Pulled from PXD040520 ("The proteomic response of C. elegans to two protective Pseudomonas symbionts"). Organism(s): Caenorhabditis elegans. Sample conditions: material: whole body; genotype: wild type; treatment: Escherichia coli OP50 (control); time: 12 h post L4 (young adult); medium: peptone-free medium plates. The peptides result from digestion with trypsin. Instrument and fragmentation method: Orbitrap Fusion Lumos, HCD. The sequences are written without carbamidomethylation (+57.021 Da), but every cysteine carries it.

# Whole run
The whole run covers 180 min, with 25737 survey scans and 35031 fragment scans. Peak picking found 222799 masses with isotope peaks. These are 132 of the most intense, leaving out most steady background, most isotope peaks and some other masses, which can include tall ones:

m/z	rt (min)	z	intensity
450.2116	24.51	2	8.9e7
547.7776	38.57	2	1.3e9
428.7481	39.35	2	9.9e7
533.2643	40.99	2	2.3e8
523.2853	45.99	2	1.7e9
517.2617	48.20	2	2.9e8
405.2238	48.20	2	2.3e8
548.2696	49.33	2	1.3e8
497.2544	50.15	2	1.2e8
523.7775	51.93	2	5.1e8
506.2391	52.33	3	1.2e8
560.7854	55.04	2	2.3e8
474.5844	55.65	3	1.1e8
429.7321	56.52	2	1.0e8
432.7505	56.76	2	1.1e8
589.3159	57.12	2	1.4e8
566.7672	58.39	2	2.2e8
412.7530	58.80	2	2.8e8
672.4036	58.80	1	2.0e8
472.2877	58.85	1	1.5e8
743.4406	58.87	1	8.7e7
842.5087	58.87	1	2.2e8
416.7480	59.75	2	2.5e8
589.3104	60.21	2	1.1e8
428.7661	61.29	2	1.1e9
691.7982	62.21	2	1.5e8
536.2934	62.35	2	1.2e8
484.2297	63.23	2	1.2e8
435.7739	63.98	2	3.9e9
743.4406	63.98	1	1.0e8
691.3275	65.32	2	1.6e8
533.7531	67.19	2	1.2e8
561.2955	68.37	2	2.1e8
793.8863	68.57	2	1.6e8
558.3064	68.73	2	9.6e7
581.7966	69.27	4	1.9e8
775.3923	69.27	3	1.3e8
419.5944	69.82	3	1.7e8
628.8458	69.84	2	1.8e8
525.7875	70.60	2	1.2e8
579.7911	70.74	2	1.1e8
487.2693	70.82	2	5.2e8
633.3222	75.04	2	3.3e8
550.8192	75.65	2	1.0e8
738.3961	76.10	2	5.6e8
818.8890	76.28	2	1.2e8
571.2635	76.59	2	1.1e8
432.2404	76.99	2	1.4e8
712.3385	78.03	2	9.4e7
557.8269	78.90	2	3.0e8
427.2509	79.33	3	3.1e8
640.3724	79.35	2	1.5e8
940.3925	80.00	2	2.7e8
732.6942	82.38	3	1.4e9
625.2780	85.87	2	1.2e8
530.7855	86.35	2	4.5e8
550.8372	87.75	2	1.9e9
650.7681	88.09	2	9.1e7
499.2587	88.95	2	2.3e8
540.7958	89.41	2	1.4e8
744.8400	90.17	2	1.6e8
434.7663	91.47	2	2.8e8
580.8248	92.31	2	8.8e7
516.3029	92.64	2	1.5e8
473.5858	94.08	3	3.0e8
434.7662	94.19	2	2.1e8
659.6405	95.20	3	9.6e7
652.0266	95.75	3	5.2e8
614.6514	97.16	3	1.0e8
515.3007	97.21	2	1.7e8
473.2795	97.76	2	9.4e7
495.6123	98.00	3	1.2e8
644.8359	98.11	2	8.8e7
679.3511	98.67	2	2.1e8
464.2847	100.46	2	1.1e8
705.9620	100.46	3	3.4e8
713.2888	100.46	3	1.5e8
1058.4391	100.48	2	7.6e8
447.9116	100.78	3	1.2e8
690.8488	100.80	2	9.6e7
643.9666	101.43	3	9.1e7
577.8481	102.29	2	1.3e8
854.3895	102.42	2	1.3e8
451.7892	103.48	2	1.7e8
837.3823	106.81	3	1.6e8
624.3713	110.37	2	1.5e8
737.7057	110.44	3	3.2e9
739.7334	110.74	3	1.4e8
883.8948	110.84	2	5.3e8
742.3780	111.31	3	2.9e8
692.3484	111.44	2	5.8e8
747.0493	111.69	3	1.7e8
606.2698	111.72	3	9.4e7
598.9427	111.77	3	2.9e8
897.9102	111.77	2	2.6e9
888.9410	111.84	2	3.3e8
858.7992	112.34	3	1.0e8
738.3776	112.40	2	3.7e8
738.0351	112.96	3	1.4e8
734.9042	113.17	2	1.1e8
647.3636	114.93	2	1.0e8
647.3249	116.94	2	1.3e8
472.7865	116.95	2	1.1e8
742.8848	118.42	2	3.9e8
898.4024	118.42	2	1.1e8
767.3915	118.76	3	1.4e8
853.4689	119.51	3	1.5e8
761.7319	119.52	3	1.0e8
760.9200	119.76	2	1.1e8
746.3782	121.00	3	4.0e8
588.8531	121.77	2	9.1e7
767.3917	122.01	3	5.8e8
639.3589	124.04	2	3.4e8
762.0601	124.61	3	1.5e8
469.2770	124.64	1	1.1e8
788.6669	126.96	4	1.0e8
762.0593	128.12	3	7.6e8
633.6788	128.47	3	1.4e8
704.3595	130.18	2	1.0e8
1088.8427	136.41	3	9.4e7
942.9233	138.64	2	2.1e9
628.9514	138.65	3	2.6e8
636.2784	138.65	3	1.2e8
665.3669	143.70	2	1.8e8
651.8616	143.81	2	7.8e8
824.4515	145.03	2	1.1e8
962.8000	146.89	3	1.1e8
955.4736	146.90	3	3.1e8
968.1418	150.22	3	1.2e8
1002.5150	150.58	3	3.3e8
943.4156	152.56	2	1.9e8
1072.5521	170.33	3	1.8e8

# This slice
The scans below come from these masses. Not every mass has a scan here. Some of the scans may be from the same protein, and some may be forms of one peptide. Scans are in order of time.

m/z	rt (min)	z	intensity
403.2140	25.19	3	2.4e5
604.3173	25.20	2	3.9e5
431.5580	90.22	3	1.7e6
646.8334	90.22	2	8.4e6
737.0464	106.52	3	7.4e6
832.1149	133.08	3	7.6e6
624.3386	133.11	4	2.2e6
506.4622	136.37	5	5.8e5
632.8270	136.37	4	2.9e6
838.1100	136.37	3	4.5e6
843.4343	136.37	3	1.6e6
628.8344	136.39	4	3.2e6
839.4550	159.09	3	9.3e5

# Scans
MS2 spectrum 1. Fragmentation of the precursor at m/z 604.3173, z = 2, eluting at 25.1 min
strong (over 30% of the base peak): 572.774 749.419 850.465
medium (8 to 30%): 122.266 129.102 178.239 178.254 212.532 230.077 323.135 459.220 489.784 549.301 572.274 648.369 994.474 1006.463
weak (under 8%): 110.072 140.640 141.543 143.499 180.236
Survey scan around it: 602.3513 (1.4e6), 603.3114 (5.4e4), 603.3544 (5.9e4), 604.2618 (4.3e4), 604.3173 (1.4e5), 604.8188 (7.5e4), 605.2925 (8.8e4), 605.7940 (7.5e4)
What each peak is:
m/z 850.465: y8
m/z 749.419: y7
m/z 549.301: y5
m/z 648.369: y6
m/z 489.784: y9++
m/z 459.220: b4
m/z 230.077: b2
Interpretation: NDKTTVLSSSR (confidence 0.99)

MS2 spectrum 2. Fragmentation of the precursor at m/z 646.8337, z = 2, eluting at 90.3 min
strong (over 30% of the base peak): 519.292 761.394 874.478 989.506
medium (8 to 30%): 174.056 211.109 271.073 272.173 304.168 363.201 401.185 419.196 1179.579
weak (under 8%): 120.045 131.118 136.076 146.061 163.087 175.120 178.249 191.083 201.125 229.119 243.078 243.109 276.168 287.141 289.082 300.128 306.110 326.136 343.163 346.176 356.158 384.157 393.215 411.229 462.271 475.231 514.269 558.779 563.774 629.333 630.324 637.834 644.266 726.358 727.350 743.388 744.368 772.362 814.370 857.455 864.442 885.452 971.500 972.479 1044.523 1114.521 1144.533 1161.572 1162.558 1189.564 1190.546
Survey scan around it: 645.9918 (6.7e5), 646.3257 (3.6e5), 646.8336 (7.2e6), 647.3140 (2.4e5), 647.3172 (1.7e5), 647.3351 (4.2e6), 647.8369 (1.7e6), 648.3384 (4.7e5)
What each peak is:
m/z 989.506: y9
m/z 761.394: y7
m/z 874.478: y8
m/z 519.292: y5
m/z 363.201: y3
m/z 304.168: b2
m/z 419.196: b3
m/z 401.185: b3-H2O
m/z 1179.579: y10
m/z 972.479: y9-NH3
m/z 744.368: y7-NH3
m/z 175.120: y1
m/z 630.324: y6-NH3
m/z 462.271: y4
m/z 1162.558: y10-NH3
m/z 306.110: int(W(kyn)D)
m/z 276.168: y2
m/z 857.455: y8-NH3
m/z 201.125: int(DL-CO)
m/z 1161.572: y10-H2O
m/z 514.269: b4-H2O
m/z 971.500: y9-H2O
m/z 229.119: int(DL)
m/z 243.109: int(NQ)
m/z 346.176: y3-NH3
m/z 637.834: precursor-H2O++
m/z 743.388: y7-H2O
m/z 343.163: int(DLN)
m/z 814.370: b7-NH3
Interpretation: LW(kyn)DLNQGVSTR (confidence 0.90)

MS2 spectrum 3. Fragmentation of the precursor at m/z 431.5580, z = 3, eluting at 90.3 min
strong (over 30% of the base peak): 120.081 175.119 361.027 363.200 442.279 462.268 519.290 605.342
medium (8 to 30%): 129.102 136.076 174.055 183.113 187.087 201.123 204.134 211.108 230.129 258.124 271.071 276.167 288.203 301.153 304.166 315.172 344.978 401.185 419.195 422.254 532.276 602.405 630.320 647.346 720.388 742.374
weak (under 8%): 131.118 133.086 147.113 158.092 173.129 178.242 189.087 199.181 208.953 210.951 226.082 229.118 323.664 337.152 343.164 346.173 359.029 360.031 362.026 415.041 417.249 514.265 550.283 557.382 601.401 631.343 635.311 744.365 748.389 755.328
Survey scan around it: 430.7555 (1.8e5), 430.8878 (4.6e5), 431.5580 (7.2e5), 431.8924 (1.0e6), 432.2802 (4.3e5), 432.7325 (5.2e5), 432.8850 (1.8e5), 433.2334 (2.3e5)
Same neutral mass as scan 2, at another charge and at about the same time. Recurring here: scan 2's b2, b3, y1, y2, y3, y4 and y5.
What each peak is:
m/z 363.200: y3
m/z 519.290: y5
m/z 175.119: y1
m/z 462.268: y4
m/z 532.276: b4
m/z 630.320: y6-NH3
m/z 419.195: b3
m/z 401.185: b3-H2O
m/z 276.167: y2
m/z 647.346: y6
m/z 304.166: b2
m/z 315.172: y6-H2O++
m/z 346.173: y3-NH3
m/z 744.365: y7-NH3
m/z 514.265: b4-H2O
m/z 343.164: int(DLN)
m/z 158.092: y1-NH3
Interpretation: LW(kyn)DLNQGVSTR (confidence 0.90)

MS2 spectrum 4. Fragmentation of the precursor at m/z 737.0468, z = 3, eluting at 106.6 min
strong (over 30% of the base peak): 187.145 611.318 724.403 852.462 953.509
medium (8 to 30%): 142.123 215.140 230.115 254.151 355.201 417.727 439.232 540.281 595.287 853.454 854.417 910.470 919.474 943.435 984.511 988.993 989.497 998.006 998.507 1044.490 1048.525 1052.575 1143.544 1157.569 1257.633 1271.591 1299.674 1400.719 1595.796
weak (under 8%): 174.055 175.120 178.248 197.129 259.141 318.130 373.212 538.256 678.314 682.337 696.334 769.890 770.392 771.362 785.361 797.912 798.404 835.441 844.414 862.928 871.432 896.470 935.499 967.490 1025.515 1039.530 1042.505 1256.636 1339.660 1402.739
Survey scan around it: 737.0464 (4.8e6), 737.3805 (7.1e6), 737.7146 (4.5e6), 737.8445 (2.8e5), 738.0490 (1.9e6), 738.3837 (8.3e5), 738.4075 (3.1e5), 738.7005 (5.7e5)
What each peak is:
m/z 611.318: y5
m/z 953.509: y8
m/z 724.403: y6
m/z 187.145: a2
m/z 852.462: y7
m/z 540.281: y4
m/z 215.140: b2
m/z 998.507: y18++ iso1
m/z 1299.674: y11
m/z 1400.719: y12
m/z 1052.575: y9
m/z 1157.569: b11
m/z 998.006: y18++
m/z 989.497: y18-NH3++
m/z 230.115: int(TQ)
m/z 1048.525: y19++
m/z 439.232: y3
m/z 355.201: b4-H2O
m/z 988.993: y18-H2O++
m/z 1257.633: b12 iso1
m/z 417.727: y7-H2O++
m/z 910.470: b9
m/z 254.151: b3-H2O
m/z 1256.636: b12
m/z 1339.660: b13-H2O
m/z 967.490: b10
m/z 1039.530: y19-H2O++
m/z 835.441: b16++
m/z 797.912: y14++
m/z 259.141: y2-NH3
m/z 197.129: b2-H2O
m/z 175.120: y1
m/z 373.212: b4
m/z 935.499: y8-H2O
Interpretation: LTGTLEGHTGW(kyn)VTQIATYTR (confidence 0.90)

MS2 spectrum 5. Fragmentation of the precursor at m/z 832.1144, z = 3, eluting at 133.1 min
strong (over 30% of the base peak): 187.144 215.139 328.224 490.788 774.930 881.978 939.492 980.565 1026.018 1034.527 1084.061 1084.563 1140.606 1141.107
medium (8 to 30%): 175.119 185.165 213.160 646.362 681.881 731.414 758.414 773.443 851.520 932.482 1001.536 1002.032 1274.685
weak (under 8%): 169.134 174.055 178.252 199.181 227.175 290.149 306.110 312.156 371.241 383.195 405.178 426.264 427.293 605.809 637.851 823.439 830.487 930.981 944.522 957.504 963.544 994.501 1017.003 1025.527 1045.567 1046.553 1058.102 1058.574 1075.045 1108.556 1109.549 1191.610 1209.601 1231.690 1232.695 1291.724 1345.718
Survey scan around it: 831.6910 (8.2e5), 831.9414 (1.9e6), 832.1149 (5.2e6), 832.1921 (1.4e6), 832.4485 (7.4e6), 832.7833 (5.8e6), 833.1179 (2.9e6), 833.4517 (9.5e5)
What each peak is:
m/z 1034.527: y19++
m/z 1084.563: y20++ iso1
m/z 215.139: b2
m/z 774.930: y15++
m/z 187.144: a2
m/z 939.492: y18++
m/z 1141.107: y21++ iso1
m/z 881.978: y17++
m/z 328.224: b3
m/z 1084.061: y20++
m/z 1026.018: y19-NH3++
m/z 490.788: y9++
m/z 980.565: y9
m/z 1140.606: y21++
m/z 681.881: y13++
m/z 646.362: y12++
m/z 1274.685: y12-NH3
m/z 731.414: y14++
m/z 851.520: y8
m/z 185.165: int(LV-CO)
m/z 213.160: int(LV)
m/z 175.119: y1
m/z 1291.724: y12
m/z 371.241: y3
m/z 963.544: y9-NH3
m/z 199.181: int(IL-CO)
m/z 306.110: int(W(kyn)D)
m/z 427.293: b4
m/z 823.439: y16-H2O++
m/z 227.175: int(IL)
m/z 1345.718: y13-NH3
m/z 312.156: int(PVD)
m/z 405.178: int(VW(kyn)D)
m/z 290.149: int(VW(kyn))
m/z 637.851: y12-NH3++
m/z 383.195: int(APVD)
m/z 930.981: y18-NH3++
m/z 1025.527: y19-H2O++
m/z 426.264: y8++
Interpretation: TILVW(kyn)DVDSVAPVDEGPIGRPVR (confidence 0.90)

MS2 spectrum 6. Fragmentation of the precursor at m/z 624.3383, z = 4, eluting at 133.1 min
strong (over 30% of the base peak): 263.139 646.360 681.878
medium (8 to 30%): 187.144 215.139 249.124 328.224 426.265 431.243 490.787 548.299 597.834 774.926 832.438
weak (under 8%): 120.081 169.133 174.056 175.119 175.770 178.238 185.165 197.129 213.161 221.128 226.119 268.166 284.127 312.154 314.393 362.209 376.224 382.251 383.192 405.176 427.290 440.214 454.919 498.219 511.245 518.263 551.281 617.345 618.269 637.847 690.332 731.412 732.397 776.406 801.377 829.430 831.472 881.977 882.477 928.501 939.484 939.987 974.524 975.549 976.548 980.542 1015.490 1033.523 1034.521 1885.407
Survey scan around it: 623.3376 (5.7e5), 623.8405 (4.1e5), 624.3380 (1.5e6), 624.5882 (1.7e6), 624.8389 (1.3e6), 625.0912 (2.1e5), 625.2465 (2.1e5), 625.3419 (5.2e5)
Same neutral mass as scan 5, in a different charge state and at about the same time. Shared peaks include that scan's y9++, y12++, y13++, y14++, y15++, y17++, y18++ and y19++.
What each peak is:
m/z 646.360: y12++
m/z 681.878: y13++
m/z 187.144: a2
m/z 490.787: y9++
m/z 215.139: b2
m/z 548.299: y10++
m/z 832.438: y16++
m/z 431.243: y12+++
m/z 597.834: y11++
m/z 774.926: y15++
m/z 426.265: y8++
m/z 328.224: b3
m/z 185.165: int(LV-CO)
m/z 731.412: y14++
m/z 882.477: y17++ iso1
m/z 939.987: y18++ iso1
m/z 1034.521: y19++
m/z 213.161: int(LV)
m/z 881.977: y17++
m/z 197.129: b2-H2O
m/z 637.847: y12-NH3++
m/z 939.484: y18++
m/z 175.119: y1
m/z 383.192: int(APVD)
m/z 427.290: b4
m/z 268.166: int(VAP)
m/z 518.263: int(LVW(kyn)D)
m/z 732.397: b6
m/z 1033.523: b9
m/z 831.472: b7
m/z 405.176: int(VW(kyn)D)
m/z 454.919: y13+++
m/z 498.219: int(PVDEG)
m/z 284.127: int(EGP)
m/z 312.154: int(PVD)
Interpretation: TILVW(kyn)DVDSVAPVDEGPIGRPVR (confidence 0.90)

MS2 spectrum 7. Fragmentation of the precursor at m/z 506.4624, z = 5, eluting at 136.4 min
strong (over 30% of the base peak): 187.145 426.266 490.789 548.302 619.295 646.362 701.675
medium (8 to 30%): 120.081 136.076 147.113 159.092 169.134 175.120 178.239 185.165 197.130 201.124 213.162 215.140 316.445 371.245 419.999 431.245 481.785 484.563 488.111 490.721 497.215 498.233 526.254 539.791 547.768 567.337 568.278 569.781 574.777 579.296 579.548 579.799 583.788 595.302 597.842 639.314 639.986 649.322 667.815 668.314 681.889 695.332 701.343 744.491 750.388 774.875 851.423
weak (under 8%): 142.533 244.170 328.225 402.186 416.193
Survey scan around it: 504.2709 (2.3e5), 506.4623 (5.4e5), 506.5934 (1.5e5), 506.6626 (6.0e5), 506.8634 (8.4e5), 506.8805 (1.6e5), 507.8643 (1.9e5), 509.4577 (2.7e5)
Against scan 6, the neutral mass is about 33.95 Da heavier. Shared peaks include that scan's y1, y8++, y9++, y10++, y11++, y12++, y12+++ and y13++.
What each peak is:
m/z 187.145: a2
m/z 548.302: y10++
m/z 490.789: y9++
m/z 701.675: y19+++ iso1
m/z 426.266: y8++
m/z 646.362: y12++
m/z 701.343: y19+++
m/z 175.120: y1
m/z 481.785: y9-H2O++
m/z 185.165: int(LV-CO)
m/z 215.140: b2
m/z 431.245: y12+++
m/z 639.314: y18+++
m/z 597.842: y11++
m/z 371.245: y3
m/z 567.337: y5-NH3
m/z 159.092: immonium W
m/z 851.423: y16++
m/z 539.791: y10-NH3++
m/z 197.130: b2-H2O
m/z 681.889: y13++
m/z 213.162: int(LV)
m/z 328.225: b3
Interpretation: TILVWDVDSVAPVDEGPIGRPVR with a calcium ion in place of two protons (+37.947 Da) (unlocalised) (confidence 0.90)

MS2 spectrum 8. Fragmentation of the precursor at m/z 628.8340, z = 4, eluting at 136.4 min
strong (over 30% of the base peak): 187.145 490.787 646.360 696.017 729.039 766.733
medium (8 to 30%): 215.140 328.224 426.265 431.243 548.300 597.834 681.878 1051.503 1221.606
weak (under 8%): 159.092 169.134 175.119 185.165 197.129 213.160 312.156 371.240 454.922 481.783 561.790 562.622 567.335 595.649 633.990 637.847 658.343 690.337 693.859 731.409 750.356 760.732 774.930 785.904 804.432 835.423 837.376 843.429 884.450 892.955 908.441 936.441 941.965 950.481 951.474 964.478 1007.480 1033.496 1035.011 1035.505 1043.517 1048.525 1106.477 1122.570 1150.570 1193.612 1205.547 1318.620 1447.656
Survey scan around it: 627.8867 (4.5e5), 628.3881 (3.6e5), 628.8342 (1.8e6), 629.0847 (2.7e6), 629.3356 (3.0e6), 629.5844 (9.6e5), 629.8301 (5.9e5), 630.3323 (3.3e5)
Relative to scan 7, the neutral mass is about 15.97 Da lighter. The peaks in common include that scan's y3, y8++, y9++, y10++, y11++, y12++, y12+++ and y13++. Shifted by that mass, divided by the ion's charge: that scan's y16++ to 843.429, y18+++ to 633.990, y19+++ to 696.017.
What each peak is:
m/z 766.733: y21+++
m/z 646.360: y12++
m/z 187.145: a2
m/z 696.017: y19+++
m/z 490.787: y9++
m/z 729.039: y20+++
m/z 215.140: b2
m/z 548.300: y10++
m/z 426.265: y8++
m/z 431.243: y12+++
m/z 681.878: y13++
m/z 597.834: y11++
m/z 1051.503: b9
m/z 328.224: b3
m/z 1221.606: b11
m/z 1150.570: b10
m/z 774.930: y15++
m/z 633.990: y18+++
m/z 1033.496: b9-H2O
m/z 185.165: int(LV-CO)
m/z 595.649: y17+++
m/z 175.119: y1
m/z 1193.612: a11
m/z 964.478: b8
m/z 1035.505: y19-NH3++ iso1
m/z 371.240: y3
m/z 637.847: y12-NH3++
m/z 159.092: immonium W
m/z 1043.517: y19++
m/z 804.432: y22+++
m/z 197.129: b2-H2O
m/z 1035.011: y19-NH3++
m/z 884.450: y17-NH3++
m/z 481.783: y9-H2O++
m/z 941.965: y18-NH3++
m/z 312.156: int(PVD)
m/z 843.429: y16++
m/z 567.335: y5-NH3
m/z 213.160: int(LV)
m/z 454.922: y13+++
m/z 731.409: y14++
m/z 950.481: y18++
m/z 562.622: y16+++
Interpretation: TILVWDVDSVAPVDEGPIGRPVR with a sodium ion in place of a proton (+21.982 Da) (unlocalised) (confidence 0.90)

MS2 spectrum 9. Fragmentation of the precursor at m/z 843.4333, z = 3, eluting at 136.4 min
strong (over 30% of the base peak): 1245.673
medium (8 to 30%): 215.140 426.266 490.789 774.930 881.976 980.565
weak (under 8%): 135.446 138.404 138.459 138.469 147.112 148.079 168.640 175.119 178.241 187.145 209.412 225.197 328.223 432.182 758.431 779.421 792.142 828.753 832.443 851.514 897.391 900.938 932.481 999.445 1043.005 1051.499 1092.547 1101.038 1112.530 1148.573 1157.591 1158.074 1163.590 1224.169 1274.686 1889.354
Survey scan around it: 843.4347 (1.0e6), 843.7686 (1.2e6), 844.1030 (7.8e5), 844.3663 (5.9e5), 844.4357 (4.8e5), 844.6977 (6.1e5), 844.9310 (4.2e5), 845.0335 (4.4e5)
What each peak is:
m/z 774.930: y15++
m/z 490.789: y9++
m/z 980.565: y9
m/z 215.140: b2
m/z 881.976: y17++
m/z 426.266: y8++
m/z 328.223: b3
m/z 1101.038: y20++
m/z 1051.499: y19++
m/z 187.145: a2
m/z 1274.686: y12-NH3
m/z 1157.591: y21++
m/z 1148.573: y21-H2O++
m/z 851.514: y8
m/z 175.119: y1
m/z 1043.005: y19-NH3++
m/z 832.443: y16++
Interpretation: TILVWDVDSVAPVDEGPIGRPVR and a calcium ion in place of two protons (+37.947 Da), position not fixed by the fragments (confidence 0.40)

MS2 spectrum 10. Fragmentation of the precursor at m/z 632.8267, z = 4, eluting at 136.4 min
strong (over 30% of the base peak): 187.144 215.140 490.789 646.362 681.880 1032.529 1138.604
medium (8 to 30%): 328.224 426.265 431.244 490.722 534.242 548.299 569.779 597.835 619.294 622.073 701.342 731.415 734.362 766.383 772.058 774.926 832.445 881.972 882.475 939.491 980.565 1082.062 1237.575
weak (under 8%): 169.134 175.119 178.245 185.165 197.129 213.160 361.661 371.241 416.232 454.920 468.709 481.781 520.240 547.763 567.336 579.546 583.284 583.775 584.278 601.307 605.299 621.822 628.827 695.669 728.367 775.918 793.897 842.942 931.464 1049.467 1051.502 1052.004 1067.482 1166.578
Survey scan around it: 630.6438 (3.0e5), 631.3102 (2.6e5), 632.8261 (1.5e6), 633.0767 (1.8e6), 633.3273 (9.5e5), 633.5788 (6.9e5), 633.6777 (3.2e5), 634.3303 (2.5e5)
Same neutral mass as scan 7, at another charge and at about the same time. A modification may sit on another residue here, which would move the fragments between the two sites. Recurring here: that scan's y8++, y9++, y10++, y11++, y12++, y12+++, y13++ and y19+++.
What each peak is:
m/z 646.362: y12++
m/z 187.144: a2
m/z 490.789: y9++
m/z 681.880: y13++
m/z 215.140: b2
m/z 548.299: y10++
m/z 431.244: y12+++
m/z 774.926: y15++
m/z 772.058: y21+++
m/z 426.265: y8++
m/z 597.835: y11++
m/z 328.224: b3
m/z 701.342: y19+++
m/z 882.475: y17++ iso1
m/z 832.445: y16++
m/z 980.565: y9
m/z 881.972: y17++
m/z 731.415: y14++
m/z 734.362: y20+++
m/z 1237.575: b11
m/z 1052.004: y19++ iso1
m/z 175.119: y1
m/z 1067.482: b9
m/z 481.781: y9-H2O++
m/z 185.165: int(LV-CO)
m/z 371.241: y3
m/z 1051.502: y19++
m/z 454.920: y13+++
m/z 1049.467: b9-H2O
m/z 197.129: b2-H2O
m/z 567.336: y5-NH3
m/z 213.160: int(LV)
Interpretation: TILVWDVDSVAPVDEGPIGRPVR with a calcium ion in place of two protons (+37.947 Da) (unlocalised) (confidence 0.90)

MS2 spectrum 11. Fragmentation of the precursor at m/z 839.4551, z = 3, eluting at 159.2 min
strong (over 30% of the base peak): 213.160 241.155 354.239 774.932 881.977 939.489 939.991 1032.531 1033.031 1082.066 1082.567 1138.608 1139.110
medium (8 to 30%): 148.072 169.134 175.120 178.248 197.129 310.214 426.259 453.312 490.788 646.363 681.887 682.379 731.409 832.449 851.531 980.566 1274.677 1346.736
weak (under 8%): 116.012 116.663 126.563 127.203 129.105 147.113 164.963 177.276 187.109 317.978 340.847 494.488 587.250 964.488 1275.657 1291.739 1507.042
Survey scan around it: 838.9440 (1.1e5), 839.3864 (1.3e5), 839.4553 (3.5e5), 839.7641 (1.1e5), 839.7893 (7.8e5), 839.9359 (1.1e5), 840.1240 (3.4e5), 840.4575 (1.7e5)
Compared with scan 8, the neutral mass is about 4.04 Da heavier. Recurring here: that scan's y1, y8++, y9++, y12++, y13++, y14++ and y15++.
What each peak is:
m/z 1033.031: y19++ iso1
m/z 1139.110: y21++ iso1
m/z 1032.531: y19++
m/z 213.160: a2
m/z 241.155: b2
m/z 774.932: y15++
m/z 354.239: b3
m/z 1082.567: y20++ iso1
m/z 939.991: y18++ iso1
m/z 1138.608: y21++
m/z 881.977: y17++
m/z 939.489: y18++
m/z 1082.066: y20++
m/z 980.566: y9
m/z 832.449: y16++
m/z 453.312: b4
m/z 646.363: y12++
m/z 490.788: y9++
m/z 1274.677: y12-NH3
m/z 731.409: y14++
m/z 169.134: int(PV-CO)
m/z 175.120: y1
m/z 197.129: int(PV)
m/z 851.531: y8
m/z 426.259: y8++
m/z 681.887: y13++
m/z 187.109: int(SV)
Interpretation: (+26)-TILVWDVDSVAPVDEGPIGRPVR (confidence 0.65)

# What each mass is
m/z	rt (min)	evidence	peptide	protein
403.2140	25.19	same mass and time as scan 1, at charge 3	NDKTTVLSSSR	rack-1
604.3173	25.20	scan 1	NDKTTVLSSSR	rack-1
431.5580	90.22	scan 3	LW(kyn)DLNQGVSTR	rack-1
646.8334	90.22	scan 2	LW(kyn)DLNQGVSTR	rack-1
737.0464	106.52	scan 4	LTGTLEGHTGW(kyn)VTQIATYTR	rack-1
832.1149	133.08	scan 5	TILVW(kyn)DVDSVAPVDEGPIGRPVR	rack-1
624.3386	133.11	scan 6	TILVW(kyn)DVDSVAPVDEGPIGRPVR	rack-1
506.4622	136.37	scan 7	TILVWDVDSVAPVDEGPIGRPVR, carrying a calcium ion in place of two protons (+37.947 Da) at an undetermined site	rack-1
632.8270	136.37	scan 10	TILVWDVDSVAPVDEGPIGRPVR with a calcium ion in place of two protons (+37.947 Da); the site is not settled	rack-1
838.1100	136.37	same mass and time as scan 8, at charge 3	TILVWDVDSVAPVDEGPIGRPVR and a sodium ion in place of a proton (+21.982 Da), position not fixed by the fragments	rack-1
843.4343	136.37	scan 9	TILVWDVDSVAPVDEGPIGRPVR plus a calcium ion in place of two protons (+37.947 Da), site not determined (only a guess)	rack-1, if the peptide is right
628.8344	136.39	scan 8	TILVWDVDSVAPVDEGPIGRPVR, carrying a sodium ion in place of a proton (+21.982 Da) at an undetermined site	rack-1
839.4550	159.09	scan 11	(+26)-TILVWDVDSVAPVDEGPIGRPVR (uncertain)	rack-1, if the peptide is right

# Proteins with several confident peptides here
- Scans 1, 2, 3, 4, 5, 6, 7, 8 and 10: 4 peptides of Small ribosomal subunit protein RACK1 (rack-1, Q21215). These scans cover residues 8-38, 41-63 and 95-105 of its 325 residues. Scans 9 and 11 may belong here too.